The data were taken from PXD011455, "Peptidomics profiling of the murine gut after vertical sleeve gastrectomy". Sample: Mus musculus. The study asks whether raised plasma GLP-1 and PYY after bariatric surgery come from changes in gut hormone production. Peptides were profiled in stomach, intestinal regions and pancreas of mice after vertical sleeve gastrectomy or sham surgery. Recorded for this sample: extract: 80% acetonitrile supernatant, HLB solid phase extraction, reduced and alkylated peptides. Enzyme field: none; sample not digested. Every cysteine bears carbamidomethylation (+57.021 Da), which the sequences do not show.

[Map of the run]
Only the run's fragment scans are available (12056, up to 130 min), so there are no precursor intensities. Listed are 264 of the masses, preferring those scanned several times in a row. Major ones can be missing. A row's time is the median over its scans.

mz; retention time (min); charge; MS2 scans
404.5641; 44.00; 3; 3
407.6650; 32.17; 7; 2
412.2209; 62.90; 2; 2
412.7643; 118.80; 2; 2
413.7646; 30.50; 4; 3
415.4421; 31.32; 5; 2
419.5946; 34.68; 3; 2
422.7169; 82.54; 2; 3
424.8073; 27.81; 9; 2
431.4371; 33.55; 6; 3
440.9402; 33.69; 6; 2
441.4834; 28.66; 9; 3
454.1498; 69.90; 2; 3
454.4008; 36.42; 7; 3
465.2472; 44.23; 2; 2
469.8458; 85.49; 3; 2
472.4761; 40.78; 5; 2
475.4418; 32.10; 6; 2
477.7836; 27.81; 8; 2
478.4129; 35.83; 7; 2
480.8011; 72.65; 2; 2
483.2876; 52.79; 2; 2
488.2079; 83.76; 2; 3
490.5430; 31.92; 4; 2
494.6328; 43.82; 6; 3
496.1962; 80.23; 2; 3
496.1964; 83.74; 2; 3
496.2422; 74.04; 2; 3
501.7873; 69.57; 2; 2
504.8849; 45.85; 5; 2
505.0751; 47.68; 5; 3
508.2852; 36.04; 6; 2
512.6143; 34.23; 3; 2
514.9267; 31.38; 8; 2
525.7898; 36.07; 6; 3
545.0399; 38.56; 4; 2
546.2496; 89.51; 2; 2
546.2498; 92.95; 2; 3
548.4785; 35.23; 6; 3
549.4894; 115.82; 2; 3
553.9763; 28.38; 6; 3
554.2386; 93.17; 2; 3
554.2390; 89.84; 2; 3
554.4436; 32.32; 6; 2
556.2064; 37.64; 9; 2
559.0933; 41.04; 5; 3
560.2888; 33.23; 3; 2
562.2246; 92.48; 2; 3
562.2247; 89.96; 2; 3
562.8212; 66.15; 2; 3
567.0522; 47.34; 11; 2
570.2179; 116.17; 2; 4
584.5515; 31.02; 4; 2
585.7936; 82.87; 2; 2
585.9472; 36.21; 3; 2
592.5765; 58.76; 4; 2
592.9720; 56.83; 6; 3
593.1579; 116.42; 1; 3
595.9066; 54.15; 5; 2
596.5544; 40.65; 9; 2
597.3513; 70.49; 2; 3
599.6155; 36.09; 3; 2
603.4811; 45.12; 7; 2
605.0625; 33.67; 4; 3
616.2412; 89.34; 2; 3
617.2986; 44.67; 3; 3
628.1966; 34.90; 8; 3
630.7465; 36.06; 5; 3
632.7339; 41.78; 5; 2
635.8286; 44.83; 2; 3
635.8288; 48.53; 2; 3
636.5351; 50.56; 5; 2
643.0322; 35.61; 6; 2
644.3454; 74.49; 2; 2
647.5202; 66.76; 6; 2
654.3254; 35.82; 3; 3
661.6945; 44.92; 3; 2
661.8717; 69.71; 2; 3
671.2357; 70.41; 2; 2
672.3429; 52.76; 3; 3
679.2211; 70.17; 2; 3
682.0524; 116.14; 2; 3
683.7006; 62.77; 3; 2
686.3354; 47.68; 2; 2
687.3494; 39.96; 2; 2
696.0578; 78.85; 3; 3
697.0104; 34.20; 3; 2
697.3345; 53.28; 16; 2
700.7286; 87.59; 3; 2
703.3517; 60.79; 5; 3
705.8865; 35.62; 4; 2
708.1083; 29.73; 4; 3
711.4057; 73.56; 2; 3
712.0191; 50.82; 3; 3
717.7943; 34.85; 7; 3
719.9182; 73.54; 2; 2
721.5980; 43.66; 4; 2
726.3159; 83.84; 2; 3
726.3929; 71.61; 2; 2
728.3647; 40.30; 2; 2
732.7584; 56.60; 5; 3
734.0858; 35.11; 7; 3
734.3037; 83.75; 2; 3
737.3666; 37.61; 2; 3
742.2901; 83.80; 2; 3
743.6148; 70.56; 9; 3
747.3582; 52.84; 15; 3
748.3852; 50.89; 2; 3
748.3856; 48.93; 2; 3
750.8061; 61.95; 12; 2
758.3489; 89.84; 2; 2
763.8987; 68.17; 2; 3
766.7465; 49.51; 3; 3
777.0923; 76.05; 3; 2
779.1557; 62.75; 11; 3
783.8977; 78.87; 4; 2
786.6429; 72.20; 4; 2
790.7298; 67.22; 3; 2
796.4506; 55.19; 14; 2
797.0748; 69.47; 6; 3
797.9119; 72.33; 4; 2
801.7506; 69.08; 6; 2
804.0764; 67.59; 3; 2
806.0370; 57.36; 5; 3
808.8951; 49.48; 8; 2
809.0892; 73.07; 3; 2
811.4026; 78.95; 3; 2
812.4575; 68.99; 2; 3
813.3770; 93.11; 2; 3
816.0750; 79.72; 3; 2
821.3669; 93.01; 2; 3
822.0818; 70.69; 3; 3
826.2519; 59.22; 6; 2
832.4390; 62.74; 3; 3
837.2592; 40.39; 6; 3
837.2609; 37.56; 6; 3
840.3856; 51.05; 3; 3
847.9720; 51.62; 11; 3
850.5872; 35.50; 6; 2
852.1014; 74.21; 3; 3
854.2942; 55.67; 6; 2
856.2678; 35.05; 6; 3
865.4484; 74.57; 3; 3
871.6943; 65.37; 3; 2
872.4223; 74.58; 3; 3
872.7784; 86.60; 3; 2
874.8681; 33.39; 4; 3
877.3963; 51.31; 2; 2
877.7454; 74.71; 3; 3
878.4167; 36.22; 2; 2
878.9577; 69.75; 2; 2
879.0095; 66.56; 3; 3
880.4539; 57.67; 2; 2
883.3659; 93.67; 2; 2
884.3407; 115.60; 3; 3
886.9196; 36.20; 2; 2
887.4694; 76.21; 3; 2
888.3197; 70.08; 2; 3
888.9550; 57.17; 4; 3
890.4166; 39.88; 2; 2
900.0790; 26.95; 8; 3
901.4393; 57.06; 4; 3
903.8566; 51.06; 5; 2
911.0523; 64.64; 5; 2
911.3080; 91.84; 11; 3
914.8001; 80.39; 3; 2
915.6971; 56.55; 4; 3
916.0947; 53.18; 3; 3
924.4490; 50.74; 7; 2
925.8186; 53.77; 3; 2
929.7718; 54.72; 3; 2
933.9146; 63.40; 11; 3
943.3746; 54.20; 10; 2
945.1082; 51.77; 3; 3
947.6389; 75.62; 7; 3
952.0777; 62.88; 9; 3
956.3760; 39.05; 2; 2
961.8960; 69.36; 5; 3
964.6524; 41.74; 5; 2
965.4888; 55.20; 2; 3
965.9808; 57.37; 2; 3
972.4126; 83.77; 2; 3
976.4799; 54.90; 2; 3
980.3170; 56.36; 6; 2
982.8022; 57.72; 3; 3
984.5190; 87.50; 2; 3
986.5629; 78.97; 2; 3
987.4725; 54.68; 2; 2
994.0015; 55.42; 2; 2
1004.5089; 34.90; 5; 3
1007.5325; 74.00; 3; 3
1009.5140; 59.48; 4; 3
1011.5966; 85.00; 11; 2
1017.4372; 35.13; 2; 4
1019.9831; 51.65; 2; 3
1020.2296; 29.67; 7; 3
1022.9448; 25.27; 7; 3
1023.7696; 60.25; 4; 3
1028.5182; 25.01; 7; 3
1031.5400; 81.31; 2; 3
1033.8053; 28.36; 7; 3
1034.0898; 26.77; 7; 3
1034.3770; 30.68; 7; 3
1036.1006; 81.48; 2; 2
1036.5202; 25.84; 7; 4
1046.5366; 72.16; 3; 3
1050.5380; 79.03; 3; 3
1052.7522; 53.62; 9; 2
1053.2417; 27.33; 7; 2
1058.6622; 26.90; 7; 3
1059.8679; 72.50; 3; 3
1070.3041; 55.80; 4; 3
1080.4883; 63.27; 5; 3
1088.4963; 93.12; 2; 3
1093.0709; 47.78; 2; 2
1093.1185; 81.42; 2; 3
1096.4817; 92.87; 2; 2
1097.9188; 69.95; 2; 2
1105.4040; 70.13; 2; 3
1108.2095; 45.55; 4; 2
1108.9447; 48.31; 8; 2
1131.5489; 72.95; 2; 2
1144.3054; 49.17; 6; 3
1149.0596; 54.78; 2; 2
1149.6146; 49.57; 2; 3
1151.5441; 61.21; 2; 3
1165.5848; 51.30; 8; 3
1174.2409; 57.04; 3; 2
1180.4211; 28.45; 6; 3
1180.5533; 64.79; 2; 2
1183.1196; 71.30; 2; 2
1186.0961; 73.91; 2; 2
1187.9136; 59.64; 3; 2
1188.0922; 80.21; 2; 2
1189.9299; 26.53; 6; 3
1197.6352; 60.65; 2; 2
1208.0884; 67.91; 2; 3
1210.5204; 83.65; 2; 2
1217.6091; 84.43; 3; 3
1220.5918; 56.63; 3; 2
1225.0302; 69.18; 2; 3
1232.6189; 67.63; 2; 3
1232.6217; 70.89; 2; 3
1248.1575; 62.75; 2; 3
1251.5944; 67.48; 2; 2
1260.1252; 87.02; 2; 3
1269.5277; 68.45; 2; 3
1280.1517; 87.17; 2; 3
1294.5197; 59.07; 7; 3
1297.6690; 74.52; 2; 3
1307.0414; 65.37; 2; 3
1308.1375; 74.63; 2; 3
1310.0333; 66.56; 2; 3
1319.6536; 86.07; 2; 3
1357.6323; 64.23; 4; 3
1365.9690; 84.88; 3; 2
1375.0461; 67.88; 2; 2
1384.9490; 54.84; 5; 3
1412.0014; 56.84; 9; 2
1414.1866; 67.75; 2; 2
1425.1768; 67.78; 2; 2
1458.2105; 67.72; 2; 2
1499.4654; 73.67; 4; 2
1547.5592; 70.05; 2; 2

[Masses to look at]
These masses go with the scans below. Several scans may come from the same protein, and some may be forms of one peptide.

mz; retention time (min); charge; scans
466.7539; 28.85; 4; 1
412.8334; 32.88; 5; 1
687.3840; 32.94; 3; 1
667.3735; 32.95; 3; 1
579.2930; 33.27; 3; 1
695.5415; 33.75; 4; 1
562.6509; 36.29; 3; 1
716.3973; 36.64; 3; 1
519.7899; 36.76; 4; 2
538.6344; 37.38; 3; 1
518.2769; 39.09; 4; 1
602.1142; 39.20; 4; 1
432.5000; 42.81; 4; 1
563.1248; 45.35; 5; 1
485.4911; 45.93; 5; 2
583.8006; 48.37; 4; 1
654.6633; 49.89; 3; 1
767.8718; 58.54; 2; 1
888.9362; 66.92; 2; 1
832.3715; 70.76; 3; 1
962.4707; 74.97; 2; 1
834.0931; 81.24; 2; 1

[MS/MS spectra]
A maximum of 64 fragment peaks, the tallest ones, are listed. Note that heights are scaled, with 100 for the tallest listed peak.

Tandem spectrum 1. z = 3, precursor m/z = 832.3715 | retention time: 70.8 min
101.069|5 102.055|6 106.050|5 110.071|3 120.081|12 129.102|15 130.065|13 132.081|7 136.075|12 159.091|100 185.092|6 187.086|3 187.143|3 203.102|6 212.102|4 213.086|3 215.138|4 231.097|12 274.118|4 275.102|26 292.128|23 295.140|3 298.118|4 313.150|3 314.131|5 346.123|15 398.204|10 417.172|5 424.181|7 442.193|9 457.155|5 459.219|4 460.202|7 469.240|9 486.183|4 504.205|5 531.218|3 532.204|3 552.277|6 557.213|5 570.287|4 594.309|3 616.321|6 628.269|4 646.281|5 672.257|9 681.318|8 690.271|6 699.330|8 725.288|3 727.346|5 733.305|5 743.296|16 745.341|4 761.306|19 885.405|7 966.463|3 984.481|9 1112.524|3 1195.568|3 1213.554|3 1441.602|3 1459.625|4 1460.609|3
Matched peaks: y1 at 106.050 | y2 at 292.128 | b2 at 231.097 | b3 at 346.123 | b4 at 532.204 | b6 at 690.271 | b7 at 761.306 | b14 at 1459.625 | y2-18 at 274.118 | y4-18 at 504.205 | y7-18 at 733.305 | b2-18 at 213.086 | b6-18 at 672.257 | b7-18 at 743.296 | b14-18 at 1441.602 | a2 at 203.102 | int PTAQ at 398.204 | int TEW at 417.172 | int PTAQA at 469.240 | int PTAQAT at 570.287 | immonium E at 102.055 | immonium W at 159.091
Best hit: TEDWSAAPTAQATEWVGATTEWS
Chance of being right: 0.90

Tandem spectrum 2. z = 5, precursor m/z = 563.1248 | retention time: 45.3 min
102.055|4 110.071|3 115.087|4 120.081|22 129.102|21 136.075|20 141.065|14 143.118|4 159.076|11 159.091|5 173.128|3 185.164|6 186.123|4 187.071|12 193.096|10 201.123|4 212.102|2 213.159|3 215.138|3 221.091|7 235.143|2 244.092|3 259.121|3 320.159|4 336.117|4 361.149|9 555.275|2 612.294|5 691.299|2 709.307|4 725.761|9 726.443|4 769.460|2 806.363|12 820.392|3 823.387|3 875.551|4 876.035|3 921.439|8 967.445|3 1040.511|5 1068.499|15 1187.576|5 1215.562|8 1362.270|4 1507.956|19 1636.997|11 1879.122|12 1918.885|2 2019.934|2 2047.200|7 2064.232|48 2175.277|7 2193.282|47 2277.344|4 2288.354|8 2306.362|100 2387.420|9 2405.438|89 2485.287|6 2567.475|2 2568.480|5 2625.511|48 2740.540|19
Matched peaks: y12 at 1507.956 | y13 at 1636.997 | y14(2+) at 875.551 | y15 at 1879.122 | y17 at 2064.232 | y18 at 2193.282 | y19 at 2306.362 | y19(3+) at 769.460 | y20 at 2405.438 | y21 at 2568.480 | y22 at 2625.511 | y23 at 2740.540 | b2 at 187.071 | b3 at 244.092 | y1-18 at 129.102 | y2-18 at 186.123 | y17-17 at 2047.200 | y18-18 at 2175.277 | y19-18 at 2288.354 | y20-18 at 2387.420 | y23-17(2+) at 1362.270 | a2 at 159.076 | int VL-28 at 185.164 | int GY-28 at 193.096 | int VL at 213.159 | int GY at 221.091 | int GYV at 320.159 | int DGY at 336.117 | immonium E at 102.055 | immonium F at 120.081 | immonium Y at 136.075
Best hit: ADGYVLEGKELEFYLRKIKARKGK
Chance of being right: 0.90

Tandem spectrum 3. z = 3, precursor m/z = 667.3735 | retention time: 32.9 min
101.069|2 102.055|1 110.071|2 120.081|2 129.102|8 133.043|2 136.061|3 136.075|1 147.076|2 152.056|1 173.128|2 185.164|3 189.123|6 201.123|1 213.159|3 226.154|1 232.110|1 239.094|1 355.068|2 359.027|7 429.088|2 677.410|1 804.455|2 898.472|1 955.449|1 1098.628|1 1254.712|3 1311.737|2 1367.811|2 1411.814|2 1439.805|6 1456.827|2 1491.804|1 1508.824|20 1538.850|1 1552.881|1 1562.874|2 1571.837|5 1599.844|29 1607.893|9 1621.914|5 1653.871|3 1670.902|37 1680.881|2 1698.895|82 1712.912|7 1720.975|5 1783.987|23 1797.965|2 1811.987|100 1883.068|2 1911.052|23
Matched peaks: y2 at 189.123 | b9 at 1098.628 | b11 at 1254.712 | b12 at 1311.737 | b14 at 1439.805 | b15 at 1599.844 | b16 at 1698.895 | b17 at 1811.987 | b18 at 1911.052 | b16-18 at 1680.881 | a14 at 1411.814 | a15 at 1571.837 | a16 at 1670.902 | a17 at 1783.987 | a18 at 1883.068 | int VL-28 at 185.164 | int VL at 213.159 | immonium E at 102.055 | immonium C(cam) at 133.043
Best hit: SRRAEEKIKGVGGACVLVA
Chance of being right: 0.90

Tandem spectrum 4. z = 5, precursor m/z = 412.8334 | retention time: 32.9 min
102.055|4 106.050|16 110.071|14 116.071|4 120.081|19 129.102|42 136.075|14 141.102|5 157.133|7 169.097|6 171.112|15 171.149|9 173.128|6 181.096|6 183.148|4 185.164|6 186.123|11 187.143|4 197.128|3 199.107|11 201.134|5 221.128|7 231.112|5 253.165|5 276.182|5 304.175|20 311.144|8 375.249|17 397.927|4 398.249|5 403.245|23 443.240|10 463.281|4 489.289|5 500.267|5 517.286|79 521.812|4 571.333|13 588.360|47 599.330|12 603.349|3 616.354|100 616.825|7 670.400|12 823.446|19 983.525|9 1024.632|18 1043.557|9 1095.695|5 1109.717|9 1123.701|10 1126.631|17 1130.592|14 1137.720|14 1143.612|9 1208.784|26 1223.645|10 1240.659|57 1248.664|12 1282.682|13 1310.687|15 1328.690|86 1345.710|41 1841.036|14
Matched peaks: y1 at 106.050 | y12 at 1248.664 | y13 at 1345.710 | b2 at 304.175 | b3 at 403.245 | b4 at 517.286 | b5 at 616.354 | b17 at 1841.036 | y10-17 at 983.525 | y11-17 at 1130.592 | y13-17 at 1328.690 | b4-17 at 500.267 | b5-17 at 599.330 | b9-17 at 1043.557 | a2 at 276.182 | a3 at 375.249 | a4 at 489.289 | a5 at 588.360 | int PT-28 at 171.112 | int PT-18 at 181.096 | int GK at 186.123 | int VP at 197.128 | int PT at 199.107 | immonium F at 120.081
Best hit: RFVNVVPTFGKKKGPNANS
Chance of being right: 0.90

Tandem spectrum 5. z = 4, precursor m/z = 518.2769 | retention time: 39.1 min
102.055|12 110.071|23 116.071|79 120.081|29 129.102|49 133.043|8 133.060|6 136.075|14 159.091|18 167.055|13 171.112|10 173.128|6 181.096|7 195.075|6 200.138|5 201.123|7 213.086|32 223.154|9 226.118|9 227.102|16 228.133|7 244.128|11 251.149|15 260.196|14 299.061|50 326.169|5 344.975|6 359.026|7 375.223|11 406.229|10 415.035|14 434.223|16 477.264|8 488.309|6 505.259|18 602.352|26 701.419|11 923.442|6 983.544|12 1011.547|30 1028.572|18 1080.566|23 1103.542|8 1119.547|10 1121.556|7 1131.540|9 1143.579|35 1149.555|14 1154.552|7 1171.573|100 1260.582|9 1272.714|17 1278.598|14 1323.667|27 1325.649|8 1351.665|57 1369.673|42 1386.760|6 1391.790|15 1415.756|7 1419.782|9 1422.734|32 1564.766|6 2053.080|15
Matched peaks: y2 at 260.196 | y3 at 375.223 | y4 at 488.309 | y5 at 602.352 | y6 at 701.419 | b2 at 251.149 | b8 at 1011.547 | b9 at 1171.573 | b11 at 1369.673 | b9-17 at 1154.552 | b11-18 at 1351.665 | b13-18 at 1564.766 | a2 at 223.154 | a8 at 983.544 | a9 at 1143.579 | immonium H at 110.071 | immonium F at 120.081 | immonium C(cam) at 133.043
Best hit: HLKRNQSFCPTVNLDKL
Chance of being right: 0.99

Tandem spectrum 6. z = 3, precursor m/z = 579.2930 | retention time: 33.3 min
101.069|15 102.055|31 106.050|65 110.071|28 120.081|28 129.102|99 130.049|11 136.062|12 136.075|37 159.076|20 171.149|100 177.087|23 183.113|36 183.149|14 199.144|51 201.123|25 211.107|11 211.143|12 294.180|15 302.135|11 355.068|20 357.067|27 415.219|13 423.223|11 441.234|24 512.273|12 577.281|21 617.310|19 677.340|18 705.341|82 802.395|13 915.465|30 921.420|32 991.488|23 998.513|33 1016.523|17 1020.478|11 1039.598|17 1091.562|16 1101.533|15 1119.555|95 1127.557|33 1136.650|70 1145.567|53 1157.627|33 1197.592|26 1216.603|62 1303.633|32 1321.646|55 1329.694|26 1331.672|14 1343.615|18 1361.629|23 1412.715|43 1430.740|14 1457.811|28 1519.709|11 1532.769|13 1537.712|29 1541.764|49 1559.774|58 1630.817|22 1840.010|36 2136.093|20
Matched peaks: y1 at 106.050 | y2 at 177.087 | y6 at 617.310 | y12 at 1321.646 | y14 at 1537.712 | b2 at 199.144 | b4 at 415.219 | b5 at 512.273 | b9 at 991.488 | b10 at 1119.555 | b11 at 1216.603 | b12 at 1329.694 | b13 at 1430.740 | b14 at 1559.774 | b15 at 1630.817 | y2-18 at 159.076 | y12-18 at 1303.633 | y14-18 at 1519.709 | b10-18 at 1101.533 | b13-18 at 1412.715 | b14-18 at 1541.764 | a2 at 171.149 | a10 at 1091.562 | int VT-18 at 183.113 | int PL-28 at 183.149 | int VT at 201.123 | int PL at 211.143 | int TEA at 302.135 | int PLTE at 441.234 | int PRADH at 577.281 | int PRADHQ at 705.341 | immonium E at 102.055 | immonium H at 110.071
Best hit: VVTDPRADHQPLTEAS
Chance of being right: 0.95

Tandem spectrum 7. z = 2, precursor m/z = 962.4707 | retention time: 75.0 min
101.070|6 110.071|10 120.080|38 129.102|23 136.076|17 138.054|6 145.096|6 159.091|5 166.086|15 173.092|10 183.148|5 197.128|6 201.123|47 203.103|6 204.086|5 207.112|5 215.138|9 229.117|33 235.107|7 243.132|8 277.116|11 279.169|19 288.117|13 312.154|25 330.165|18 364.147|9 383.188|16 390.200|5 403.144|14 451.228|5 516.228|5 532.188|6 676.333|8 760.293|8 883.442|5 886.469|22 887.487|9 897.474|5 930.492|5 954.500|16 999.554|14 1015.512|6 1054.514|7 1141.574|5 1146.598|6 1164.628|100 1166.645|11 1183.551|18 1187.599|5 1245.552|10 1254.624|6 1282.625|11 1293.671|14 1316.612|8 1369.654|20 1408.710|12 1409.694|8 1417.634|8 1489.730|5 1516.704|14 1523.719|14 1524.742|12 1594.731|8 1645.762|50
Matched peaks: y1 at 166.086 | y2 at 279.169 | y7 at 897.474 | y8 at 954.500 | y10 at 1164.628 | y11 at 1293.671 | y12 at 1408.710 | y13 at 1523.719 | b2 at 229.117 | b3 at 330.165 | b5 at 516.228 | b7 at 760.293 | b11 at 1183.551 | b12 at 1282.625 | b13 at 1369.654 | b14 at 1516.704 | b15 at 1645.762 | y3-18 at 390.200 | b3-18 at 312.154 | b4-18 at 383.188 | b13-18(2+) at 676.333 | a2 at 201.123 | a12 at 1254.624 | int TA-28 at 145.096 | int TA at 173.092 | int IT-18 at 197.128 | int SF-28 at 207.112 | int IT at 215.138 | int SF at 235.107 | int EL at 243.132 | int FE at 277.116 | int TAD at 288.117 | int SFE at 364.147 | int TADD at 403.144 | immonium F at 120.080
Best hit: DITADDEPLGRVSFELF
Chance of being right: 0.99

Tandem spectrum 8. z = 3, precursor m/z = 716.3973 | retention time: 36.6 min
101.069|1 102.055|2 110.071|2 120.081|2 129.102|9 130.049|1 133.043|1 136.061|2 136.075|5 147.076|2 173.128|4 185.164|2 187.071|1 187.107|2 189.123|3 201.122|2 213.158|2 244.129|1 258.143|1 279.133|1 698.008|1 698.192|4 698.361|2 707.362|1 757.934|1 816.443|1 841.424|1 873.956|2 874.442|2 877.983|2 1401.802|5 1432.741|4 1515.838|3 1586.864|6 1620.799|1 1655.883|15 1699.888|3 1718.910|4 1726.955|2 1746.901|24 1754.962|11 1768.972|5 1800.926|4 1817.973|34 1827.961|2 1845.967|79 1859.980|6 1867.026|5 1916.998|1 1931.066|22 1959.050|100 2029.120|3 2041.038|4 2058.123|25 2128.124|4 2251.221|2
Compared with scan 3, the neutral mass is about 147.07 Da heavier. The peaks in common include that scan's y2. Moved by the same mass: that scan's b11 to 1401.802 (b12 here), b14 to 1586.864 (b15 here), b15 to 1746.901 (b16 here), b16 to 1845.967 (b17 here), b17 to 1959.050 (b18 here).
Matched peaks: y2 at 189.123 | b12 at 1401.802 | b14 at 1515.838 | b15 at 1586.864 | b16 at 1746.901 | b16(2+) at 873.956 | b17 at 1845.967 | b18 at 1959.050 | b19 at 2058.123 | b17-18 at 1827.961 | a16 at 1718.910 | a17 at 1817.973 | a18 at 1931.066 | int VL-28 at 185.164 | int VL at 213.158 | int EK at 258.143 | immonium E at 102.055 | immonium F at 120.081 | immonium C(cam) at 133.043
Best hit: FSRRAEEKIKGVGGACVLVA
Chance of being right: 0.90

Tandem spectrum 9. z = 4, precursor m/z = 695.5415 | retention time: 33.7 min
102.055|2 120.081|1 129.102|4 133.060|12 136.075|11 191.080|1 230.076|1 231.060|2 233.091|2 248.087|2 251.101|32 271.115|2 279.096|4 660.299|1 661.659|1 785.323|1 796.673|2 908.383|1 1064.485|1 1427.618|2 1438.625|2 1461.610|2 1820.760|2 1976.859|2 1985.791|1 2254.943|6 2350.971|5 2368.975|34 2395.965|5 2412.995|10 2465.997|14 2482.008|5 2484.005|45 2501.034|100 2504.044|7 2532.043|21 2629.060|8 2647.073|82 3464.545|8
Matched peaks: y1 at 133.060 | y2 at 248.087 | y17 at 1985.791 | b9 at 908.383 | b17 at 1820.760 | b20 at 2254.943 | b21 at 2368.975 | b22 at 2532.043 | b23 at 2647.073 | y2-18 at 230.076 | y2-17 at 231.060 | b21-18 at 2350.971 | b23-18 at 2629.060 | a22 at 2504.044 | int YS-18 at 233.091 | int YS at 251.101 | int DY at 279.096 | immonium Y at 136.075
Best hit: RDYSGSQGGYDRYSGGNYRDNYDN
Chance of being right: 0.90

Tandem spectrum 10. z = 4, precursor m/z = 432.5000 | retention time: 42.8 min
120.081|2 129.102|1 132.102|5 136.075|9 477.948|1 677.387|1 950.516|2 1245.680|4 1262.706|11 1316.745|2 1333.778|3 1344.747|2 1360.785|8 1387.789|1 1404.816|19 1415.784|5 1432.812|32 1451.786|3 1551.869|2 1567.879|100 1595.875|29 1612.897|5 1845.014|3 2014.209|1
Matched peaks: y1 at 132.102 | b7 at 950.516 | b10 at 1262.706 | b12 at 1432.812 | b13 at 1595.875 | b10-17 at 1245.680 | b11-17 at 1344.747 | b12-17 at 1415.784 | a12 at 1404.816 | a13 at 1567.879 | immonium F at 120.081 | immonium Y at 136.075
Best hit: VFRRYVEVGRVAYI
Chance of being right: 0.90

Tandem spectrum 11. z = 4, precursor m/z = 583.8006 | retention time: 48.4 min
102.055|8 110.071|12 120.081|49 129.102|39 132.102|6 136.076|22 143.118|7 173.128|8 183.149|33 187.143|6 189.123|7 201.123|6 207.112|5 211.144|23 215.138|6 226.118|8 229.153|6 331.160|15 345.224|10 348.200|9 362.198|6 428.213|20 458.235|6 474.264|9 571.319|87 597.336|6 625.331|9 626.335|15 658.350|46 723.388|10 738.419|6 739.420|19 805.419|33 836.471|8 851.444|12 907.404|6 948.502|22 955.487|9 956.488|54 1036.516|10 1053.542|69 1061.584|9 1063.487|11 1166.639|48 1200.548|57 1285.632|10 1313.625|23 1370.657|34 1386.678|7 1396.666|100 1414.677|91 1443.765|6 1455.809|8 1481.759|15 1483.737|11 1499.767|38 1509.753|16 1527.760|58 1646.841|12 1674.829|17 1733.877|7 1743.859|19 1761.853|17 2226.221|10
Matched peaks: y1 at 132.102 | y3 at 345.224 | y4 at 474.264 | y5 at 571.319 | y6 at 658.350 | y7 at 805.419 | b10 at 1063.487 | b11 at 1200.548 | b12 at 1313.625 | b13 at 1414.677 | b14 at 1527.760 | b15 at 1674.829 | b16 at 1761.853 | b13-18 at 1396.666 | b14-18 at 1509.753 | b16-18 at 1743.859 | a1 at 102.055 | a12 at 1285.632 | a13 at 1386.678 | a14 at 1499.767 | a15 at 1646.841 | a16 at 1733.877 | int IT-28 at 187.143 | int IT at 215.138 | immonium H at 110.071 | immonium F at 120.081
Best hit: [Acetyl]-SRGSSAGFDRHITIFSPEGRL
Chance of being right: 0.99

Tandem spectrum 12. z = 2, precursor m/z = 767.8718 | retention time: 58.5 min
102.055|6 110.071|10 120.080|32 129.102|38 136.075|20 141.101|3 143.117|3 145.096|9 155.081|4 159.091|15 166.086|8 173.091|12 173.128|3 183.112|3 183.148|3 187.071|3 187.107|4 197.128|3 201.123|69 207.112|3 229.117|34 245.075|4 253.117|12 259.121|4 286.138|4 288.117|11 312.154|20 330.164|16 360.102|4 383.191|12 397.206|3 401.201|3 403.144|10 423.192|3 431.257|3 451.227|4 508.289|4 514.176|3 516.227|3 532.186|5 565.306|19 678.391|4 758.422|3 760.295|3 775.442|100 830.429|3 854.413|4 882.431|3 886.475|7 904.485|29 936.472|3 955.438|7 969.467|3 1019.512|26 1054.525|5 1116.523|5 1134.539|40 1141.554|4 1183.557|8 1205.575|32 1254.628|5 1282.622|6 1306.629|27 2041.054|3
Against scan 7, the neutral mass is about 389.20 Da lighter. Shared peaks include scan 7's b2, b3, b5, b7, b11, b12 and y1. Moved by the same mass: scan 7's y7 to 508.289 (y4 here), y8 to 565.306 (y5 here), y10 to 775.442 (y7 here), y11 to 904.485 (y8 here), y12 to 1019.512 (y9 here).
Matched peaks: y1 at 166.086 | y2 at 253.117 | y4 at 508.289 | y5 at 565.306 | y6 at 678.391 | y7 at 775.442 | y8 at 904.485 | y9 at 1019.512 | y10 at 1134.539 | y11 at 1205.575 | y12 at 1306.629 | b2 at 229.117 | b3 at 330.164 | b4 at 401.201 | b5 at 516.227 | b7 at 760.295 | b11 at 1183.557 | b12 at 1282.622 | y7-17 at 758.422 | y8-18 at 886.475 | y10-18 at 1116.523 | b3-18 at 312.154 | b4-18 at 383.191 | a2 at 201.123 | a12 at 1254.628 | int TA-28 at 145.096 | int TA-18 at 155.081 | int TA at 173.091 | int AD at 187.071 | int VS at 187.107 | int DE at 245.075 | int TAD at 288.117 | int DDE at 360.102 | int EPLG at 397.206 | int TADD at 403.144 | immonium E at 102.055 | immonium F at 120.080
Best hit: DITADDEPLGRVSF
Chance of being right: 0.99

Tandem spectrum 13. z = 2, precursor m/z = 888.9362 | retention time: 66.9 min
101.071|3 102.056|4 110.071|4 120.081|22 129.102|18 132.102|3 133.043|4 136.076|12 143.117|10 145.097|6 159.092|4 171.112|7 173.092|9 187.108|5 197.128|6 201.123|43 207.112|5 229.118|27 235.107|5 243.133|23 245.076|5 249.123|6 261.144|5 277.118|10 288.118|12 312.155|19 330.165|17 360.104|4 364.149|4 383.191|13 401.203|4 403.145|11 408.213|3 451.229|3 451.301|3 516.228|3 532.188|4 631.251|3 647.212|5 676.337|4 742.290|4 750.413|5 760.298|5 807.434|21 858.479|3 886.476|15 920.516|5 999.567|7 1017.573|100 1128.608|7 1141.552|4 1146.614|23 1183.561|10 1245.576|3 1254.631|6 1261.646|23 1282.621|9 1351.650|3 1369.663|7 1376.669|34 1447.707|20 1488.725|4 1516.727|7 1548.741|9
Against scan 7, the neutral mass is about 147.07 Da lighter. Recurring here: scan 7's b2, b3, b5, b7, b11, b12, b13 and b14. Shifted by that mass: that scan's y2 to 132.102 (y1 here), y7 to 750.413 (y6 here), y8 to 807.434 (y7 here), y10 to 1017.573 (y9 here), y11 to 1146.614 (y10 here).
Matched peaks: y1 at 132.102 | y2 at 261.144 | y3 at 408.213 | y6 at 750.413 | y7 at 807.434 | y8 at 920.516 | y9 at 1017.573 | y10 at 1146.614 | y11 at 1261.646 | y12 at 1376.669 | y13 at 1447.707 | y14 at 1548.741 | b2 at 229.118 | b3 at 330.165 | b4 at 401.203 | b5 at 516.228 | b6 at 631.251 | b7 at 760.298 | b11 at 1183.561 | b12 at 1282.621 | b13 at 1369.663 | b14 at 1516.727 | y2-18 at 243.133 | y9-18 at 999.567 | y10-18 at 1128.608 | b3-18 at 312.155 | b4-18 at 383.191 | b7-18 at 742.290 | b13-18 at 1351.650 | a2 at 201.123 | a12 at 1254.631 | a14 at 1488.725 | int LG-28 at 143.117 | int TA-28 at 145.097 | int LG at 171.112 | int TA at 173.092 | int VS at 187.108 | int SF-28 at 207.112 | int SF at 235.107 | int DE at 245.076 | int FE-28 at 249.123 | int FE at 277.118 | int TAD at 288.118 | int DDE at 360.104 | int SFE at 364.149 | int TADD at 403.145 | immonium E at 102.056 | immonium F at 120.081
Best hit: DITADDEPLGRVSFEL
Chance of being right: 0.99

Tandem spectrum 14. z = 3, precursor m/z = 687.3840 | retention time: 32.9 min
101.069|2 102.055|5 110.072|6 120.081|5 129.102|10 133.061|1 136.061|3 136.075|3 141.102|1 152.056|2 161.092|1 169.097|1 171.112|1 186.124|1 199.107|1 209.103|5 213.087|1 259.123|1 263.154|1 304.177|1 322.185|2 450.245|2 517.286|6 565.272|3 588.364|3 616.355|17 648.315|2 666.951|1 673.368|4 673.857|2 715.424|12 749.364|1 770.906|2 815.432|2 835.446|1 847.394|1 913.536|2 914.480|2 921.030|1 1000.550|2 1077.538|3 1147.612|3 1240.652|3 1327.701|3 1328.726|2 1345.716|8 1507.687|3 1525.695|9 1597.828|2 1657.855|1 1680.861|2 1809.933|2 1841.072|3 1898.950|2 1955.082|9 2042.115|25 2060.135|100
The same neutral mass as scan 4, at another charge and at about the same time. The peaks in common include scan 4's b2, b4, b5, b17 and y13.
Matched peaks: y8 at 815.432 | y10 at 1000.550 | y11 at 1147.612 | y13 at 1345.716 | y13(2+) at 673.368 | b2 at 304.177 | b4 at 517.286 | b5 at 616.355 | b6 at 715.424 | b8 at 913.536 | b17 at 1841.072 | b17(2+) at 921.030 | b18 at 1955.082 | y13-18 at 1327.701 | a5 at 588.364 | prec at 2060.135 | immonium F at 120.081
Best hit: RFVNVVPTFGKKKGPNANS
Chance of being right: 0.99

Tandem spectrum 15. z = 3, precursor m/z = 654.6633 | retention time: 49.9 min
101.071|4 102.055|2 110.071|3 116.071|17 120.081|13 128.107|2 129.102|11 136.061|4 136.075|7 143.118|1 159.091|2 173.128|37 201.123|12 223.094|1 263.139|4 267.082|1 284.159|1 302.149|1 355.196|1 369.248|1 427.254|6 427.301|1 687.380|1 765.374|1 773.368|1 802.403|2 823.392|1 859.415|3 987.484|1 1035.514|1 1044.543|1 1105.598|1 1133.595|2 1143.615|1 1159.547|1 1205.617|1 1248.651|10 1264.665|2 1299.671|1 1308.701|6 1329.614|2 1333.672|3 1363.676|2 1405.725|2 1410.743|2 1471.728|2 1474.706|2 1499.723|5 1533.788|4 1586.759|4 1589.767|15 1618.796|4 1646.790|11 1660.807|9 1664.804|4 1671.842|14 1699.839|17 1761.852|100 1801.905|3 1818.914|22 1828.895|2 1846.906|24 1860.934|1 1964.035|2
Matched peaks: y1 at 116.071 | y2 at 263.139 | y10 at 1248.651 | y11 at 1363.676 | y13 at 1589.767 | y14 at 1660.807 | y15 at 1761.852 | y16 at 1860.934 | b2 at 201.123 | b13(2+) at 765.374 | b14 at 1586.759 | b15 at 1699.839 | b16 at 1846.906 | y12-18 at 1474.706 | b3-18 at 284.159 | b4-18 at 355.196 | b16-18 at 1828.895 | a2 at 173.128 | a15 at 1671.842 | a16 at 1818.914 | immonium E at 102.055 | immonium F at 120.081
Best hit: TVTAPEDTRRICEGLFP
Chance of being right: 0.99

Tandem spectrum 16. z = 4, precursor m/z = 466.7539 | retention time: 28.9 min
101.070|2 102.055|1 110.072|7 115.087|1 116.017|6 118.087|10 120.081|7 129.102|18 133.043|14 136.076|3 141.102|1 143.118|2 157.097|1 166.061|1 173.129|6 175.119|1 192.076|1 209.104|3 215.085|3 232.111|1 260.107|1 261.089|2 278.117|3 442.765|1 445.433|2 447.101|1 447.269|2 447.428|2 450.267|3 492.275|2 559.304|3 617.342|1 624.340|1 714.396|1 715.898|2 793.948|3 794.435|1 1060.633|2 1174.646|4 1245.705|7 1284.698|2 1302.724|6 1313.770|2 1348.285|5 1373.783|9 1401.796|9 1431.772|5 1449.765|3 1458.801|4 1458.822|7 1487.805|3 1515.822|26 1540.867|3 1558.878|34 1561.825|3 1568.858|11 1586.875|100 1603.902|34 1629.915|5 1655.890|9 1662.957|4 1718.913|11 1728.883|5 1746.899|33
Relative to scan 8, the neutral mass is about 283.18 Da lighter. The peaks in common include that scan's b12, b14, b15 and b16.
Matched peaks: y1 at 118.087 | y2 at 278.117 | y15 at 1629.915 | b9(2+) at 559.304 | b10 at 1245.705 | b11 at 1302.724 | b12 at 1401.796 | b13 at 1458.822 | b14 at 1515.822 | b15 at 1586.875 | b15(2+) at 793.948 | b16 at 1746.899 | y2-18 at 260.107 | b11-18 at 1284.698 | b15-18 at 1568.858 | b16-18 at 1728.883 | a15 at 1558.878 | a16 at 1718.913 | int GV-28 at 129.102 | int GV at 157.097 | immonium E at 102.055 | immonium F at 120.081 | immonium C(cam) at 133.043
Best hit: FSRRAEEKIKGVGGACV
Chance of being right: 0.99

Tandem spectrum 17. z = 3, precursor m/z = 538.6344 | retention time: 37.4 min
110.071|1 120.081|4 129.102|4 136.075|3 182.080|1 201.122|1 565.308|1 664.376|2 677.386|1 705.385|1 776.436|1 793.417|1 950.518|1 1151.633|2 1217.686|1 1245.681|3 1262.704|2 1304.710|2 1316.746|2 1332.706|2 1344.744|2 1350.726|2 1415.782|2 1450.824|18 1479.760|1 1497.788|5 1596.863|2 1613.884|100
Matched peaks: y1 at 182.080 | y5 at 565.308 | y6 at 664.376 | y7 at 793.417 | b7 at 950.518 | b10 at 1262.704 | y11-17 at 1350.726 | y12-17 at 1497.788 | b5-17 at 705.385 | b10-17 at 1245.681 | b11-17 at 1344.744 | b12-17 at 1415.782 | prec at 1613.884 | immonium F at 120.081 | immonium Y at 136.075
Best hit: VFRRYVEVGRVAY
Chance of being right: 0.90

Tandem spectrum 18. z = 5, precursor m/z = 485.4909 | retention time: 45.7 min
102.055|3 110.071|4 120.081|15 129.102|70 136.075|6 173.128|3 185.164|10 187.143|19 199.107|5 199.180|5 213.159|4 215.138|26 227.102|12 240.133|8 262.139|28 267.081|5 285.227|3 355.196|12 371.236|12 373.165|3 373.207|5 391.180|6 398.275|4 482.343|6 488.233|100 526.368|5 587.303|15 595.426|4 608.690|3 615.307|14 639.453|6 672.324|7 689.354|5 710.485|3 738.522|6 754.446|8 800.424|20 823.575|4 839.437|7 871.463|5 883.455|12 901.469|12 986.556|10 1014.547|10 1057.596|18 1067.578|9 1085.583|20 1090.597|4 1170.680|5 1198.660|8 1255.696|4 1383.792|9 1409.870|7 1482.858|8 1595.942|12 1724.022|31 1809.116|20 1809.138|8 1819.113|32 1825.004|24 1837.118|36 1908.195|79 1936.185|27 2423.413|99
Matched peaks: y2 at 262.139 | y3 at 391.180 | y4 at 488.233 | y5 at 587.303 | y13 at 1409.870 | y17 at 1809.116 | b2 at 215.138 | b3 at 371.236 | b5 at 615.307 | b6 at 672.324 | b7 at 800.424 | b8 at 901.469 | b9 at 1014.547 | b10 at 1085.583 | b12 at 1255.696 | b13 at 1383.792 | b14 at 1482.858 | b15 at 1595.942 | b16 at 1724.022 | b17 at 1837.118 | b18 at 1936.185 | b8-18 at 883.455 | b10-18 at 1067.578 | b17-18 at 1819.113 | a2 at 187.143 | a9 at 986.556 | a10 at 1057.596 | a18 at 1908.195 | prec at 2423.413 | int VL-28 at 185.164 | int PE-28 at 199.107 | int VL at 213.159 | int PE at 227.102 | int PEK at 355.196 | int IGKV at 398.275 | immonium E at 102.055
Best hit: TLRDEGKTIAIGKVLKLVPEKD
Chance of being right: 0.99

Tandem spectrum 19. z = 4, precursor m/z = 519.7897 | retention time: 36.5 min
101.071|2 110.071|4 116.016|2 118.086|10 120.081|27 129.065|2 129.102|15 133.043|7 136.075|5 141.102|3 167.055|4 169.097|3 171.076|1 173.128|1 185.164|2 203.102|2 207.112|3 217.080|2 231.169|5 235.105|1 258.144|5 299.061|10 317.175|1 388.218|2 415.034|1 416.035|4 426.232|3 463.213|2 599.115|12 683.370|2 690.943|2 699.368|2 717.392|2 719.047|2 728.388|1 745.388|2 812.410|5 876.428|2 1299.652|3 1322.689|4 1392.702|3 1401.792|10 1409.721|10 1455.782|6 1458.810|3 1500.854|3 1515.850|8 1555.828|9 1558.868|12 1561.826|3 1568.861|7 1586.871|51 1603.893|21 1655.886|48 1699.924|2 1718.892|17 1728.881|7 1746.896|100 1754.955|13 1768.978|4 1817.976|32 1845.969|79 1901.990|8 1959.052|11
Relative to scan 8, the neutral mass is about 71.04 Da lighter. Shared peaks include scan 8's b12, b15, b16, b17 and b18. Moved by the same mass: scan 8's y2 to 118.086 (y1 here).
Matched peaks: y1 at 118.086 | y2 at 231.169 | b2 at 235.105 | b7 at 876.428 | b12 at 1401.792 | b13 at 1458.810 | b15 at 1586.871 | b16 at 1746.896 | b17 at 1845.969 | b18 at 1959.052 | b15-18 at 1568.861 | b16-18 at 1728.881 | a2 at 207.112 | a15 at 1558.868 | a17 at 1817.976 | int GA-28 at 101.071 | int GA at 129.065 | int EK at 258.144 | immonium F at 120.081 | immonium C(cam) at 133.043
Best hit: FSRRAEEKIKGVGGACVLV
Chance of being right: 0.99

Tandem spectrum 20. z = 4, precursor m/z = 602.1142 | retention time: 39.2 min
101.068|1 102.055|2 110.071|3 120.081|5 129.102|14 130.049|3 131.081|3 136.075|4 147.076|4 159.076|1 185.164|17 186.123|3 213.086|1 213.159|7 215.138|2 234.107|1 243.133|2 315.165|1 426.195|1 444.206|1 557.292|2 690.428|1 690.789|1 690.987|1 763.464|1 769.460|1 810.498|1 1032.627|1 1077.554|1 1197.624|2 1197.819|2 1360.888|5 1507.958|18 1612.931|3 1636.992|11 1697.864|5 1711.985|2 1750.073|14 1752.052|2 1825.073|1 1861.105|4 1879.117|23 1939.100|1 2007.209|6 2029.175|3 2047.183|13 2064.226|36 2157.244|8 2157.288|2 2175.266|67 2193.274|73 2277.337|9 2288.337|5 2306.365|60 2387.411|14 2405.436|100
Compared with scan 2, this peptide measures about 406.16 Da lighter. Recurring here: scan 2's y12, y13, y15, y17, y18, y19 and y19(3+).
Matched peaks: y10 at 1197.819 | y11 at 1360.888 | y12 at 1507.958 | y13 at 1636.992 | y14 at 1750.073 | y15 at 1879.117 | y16 at 2007.209 | y17 at 2064.226 | y17(2+) at 1032.627 | y18 at 2193.274 | y19 at 2306.365 | y19(3+) at 769.460 | b2 at 213.159 | y1-18 at 129.102 | y2-18 at 186.123 | y15-18 at 1861.105 | y18-18 at 2175.266 | y19-18 at 2288.337 | a2 at 185.164 | prec at 2405.436 | int LE-28 at 215.138 | int LE at 243.133 | int EGK at 315.165 | int EGKE at 444.206 | immonium E at 102.055 | immonium F at 120.081 | immonium Y at 136.075
Best hit: VLEGKELEFYLRKIKARKGK
Chance of being right: 0.99

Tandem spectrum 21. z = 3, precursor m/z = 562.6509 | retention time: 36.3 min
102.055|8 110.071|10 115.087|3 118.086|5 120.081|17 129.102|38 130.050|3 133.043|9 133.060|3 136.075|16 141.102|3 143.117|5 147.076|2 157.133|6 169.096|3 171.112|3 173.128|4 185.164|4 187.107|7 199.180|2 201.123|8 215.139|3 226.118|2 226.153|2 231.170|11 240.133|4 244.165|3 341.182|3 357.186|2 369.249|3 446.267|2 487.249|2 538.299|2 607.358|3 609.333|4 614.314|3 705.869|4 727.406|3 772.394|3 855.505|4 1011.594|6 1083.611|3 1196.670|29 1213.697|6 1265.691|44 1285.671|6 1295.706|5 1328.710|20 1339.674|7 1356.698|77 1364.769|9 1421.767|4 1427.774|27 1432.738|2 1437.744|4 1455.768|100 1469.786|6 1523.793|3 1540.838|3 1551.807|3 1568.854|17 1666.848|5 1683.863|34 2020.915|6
Against scan 19, this peptide measures about 390.20 Da lighter. Recurring here: that scan's y1 and y2. Shifted by that mass: that scan's b12 to 1011.594 (b9 here), b15 to 1196.670 (b12 here), b16 to 1356.698 (b13 here), b17 to 1455.768 (b14 here), b18 to 1568.854 (b15 here).
Matched peaks: y1 at 118.086 | y2 at 231.170 | b3 at 357.186 | b6 at 727.406 | b7 at 855.505 | b9 at 1011.594 | b12 at 1196.670 | b13 at 1356.698 | b14 at 1455.768 | b15 at 1568.854 | b13-17 at 1339.674 | b14-18 at 1437.744 | a13 at 1328.710 | a14 at 1427.774 | immonium E at 102.055 | immonium C(cam) at 133.043
Best hit: RAEEKIKGVGGACVLV
Chance of being right: 0.99

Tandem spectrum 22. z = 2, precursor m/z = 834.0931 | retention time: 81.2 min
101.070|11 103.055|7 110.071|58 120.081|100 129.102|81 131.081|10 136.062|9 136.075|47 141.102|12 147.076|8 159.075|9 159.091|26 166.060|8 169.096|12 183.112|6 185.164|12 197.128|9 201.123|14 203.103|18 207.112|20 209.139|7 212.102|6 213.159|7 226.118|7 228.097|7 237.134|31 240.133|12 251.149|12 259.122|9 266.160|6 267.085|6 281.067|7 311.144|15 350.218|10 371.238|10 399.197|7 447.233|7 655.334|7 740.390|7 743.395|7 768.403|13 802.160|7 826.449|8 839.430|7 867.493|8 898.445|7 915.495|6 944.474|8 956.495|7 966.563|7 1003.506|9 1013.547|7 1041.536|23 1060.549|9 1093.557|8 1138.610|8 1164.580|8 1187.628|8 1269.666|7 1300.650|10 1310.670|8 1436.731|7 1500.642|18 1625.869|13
Matched peaks: b2-17 at 183.112
Best hit: KAKLKKVKKKRRR
Chance of being right: 0.60

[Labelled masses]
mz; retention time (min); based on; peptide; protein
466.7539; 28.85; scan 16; FSRRAEEKIKGVGGACV; Rpl27a
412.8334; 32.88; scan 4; RFVNVVPTFGKKKGPNANS; Fau
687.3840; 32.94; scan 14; RFVNVVPTFGKKKGPNANS; Fau
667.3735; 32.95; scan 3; SRRAEEKIKGVGGACVLVA; Rpl27a
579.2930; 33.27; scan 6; VVTDPRADHQPLTEAS; Rpsa
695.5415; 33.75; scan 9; RDYSGSQGGYDRYSGGNYRDNYDN; Rbm3
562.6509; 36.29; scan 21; RAEEKIKGVGGACVLV; Rpl27a
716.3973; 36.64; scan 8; FSRRAEEKIKGVGGACVLVA; Rpl27a
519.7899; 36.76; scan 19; FSRRAEEKIKGVGGACVLV; Rpl27a
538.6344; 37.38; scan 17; VFRRYVEVGRVAY; Rpl14
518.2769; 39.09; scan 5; HLKRNQSFCPTVNLDKL; Rpl27a
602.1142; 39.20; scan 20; VLEGKELEFYLRKIKARKGK; Rps8
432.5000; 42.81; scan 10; VFRRYVEVGRVAYI; Rpl14
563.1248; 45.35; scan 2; ADGYVLEGKELEFYLRKIKARKGK; Rps8
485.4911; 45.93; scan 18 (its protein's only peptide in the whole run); TLRDEGKTIAIGKVLKLVPEKD; Gspt2 (or a close relative) (rests on one peptide)
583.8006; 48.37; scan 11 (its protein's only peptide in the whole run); [Acetyl]-SRGSSAGFDRHITIFSPEGRL; Psma6 (rests on one peptide)
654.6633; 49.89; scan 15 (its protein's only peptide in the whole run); TVTAPEDTRRICEGLFP; Pmm2 (rests on one peptide)
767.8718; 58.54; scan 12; DITADDEPLGRVSF; Ppia
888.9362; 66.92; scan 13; DITADDEPLGRVSFEL; Ppia
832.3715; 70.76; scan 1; TEDWSAAPTAQATEWVGATTEWS; Rpsa
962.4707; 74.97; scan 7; DITADDEPLGRVSFELF; Ppia
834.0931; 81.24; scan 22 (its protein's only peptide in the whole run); KAKLKKVKKKRRR (uncertain); Ino80, if the peptide is right (rests on one peptide)

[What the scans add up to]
- Scans 1 and 6: 2 peptides of Small ribosomal subunit protein uS2 (Rpsa, P14206). These scans cover residues 123-138 and 273-295 of its 295 residues.
- Scans 2 and 20: 2 peptides of Small ribosomal subunit protein eS8 (Rps8, P62242). These scans cover residues 185-208 of its 208 residues.
- Scans 3, 5, 8, 16, 19 and 21: 6 peptides of Large ribosomal subunit protein uL15 (Rpl27a, P14115). These scans cover residues 62-78 and 129-148 of its 148 residues.
- Scans 7, 12 and 13: 3 peptides of Peptidyl-prolyl cis-trans isomerase A (Ppia, P17742). These scans cover residues 9-25 of its 164 residues.
- Scans 10 and 17: 2 peptides of Large ribosomal subunit protein eL14 (Rpl14, Q9CR57). These scans cover residues 2-15 of its 217 residues.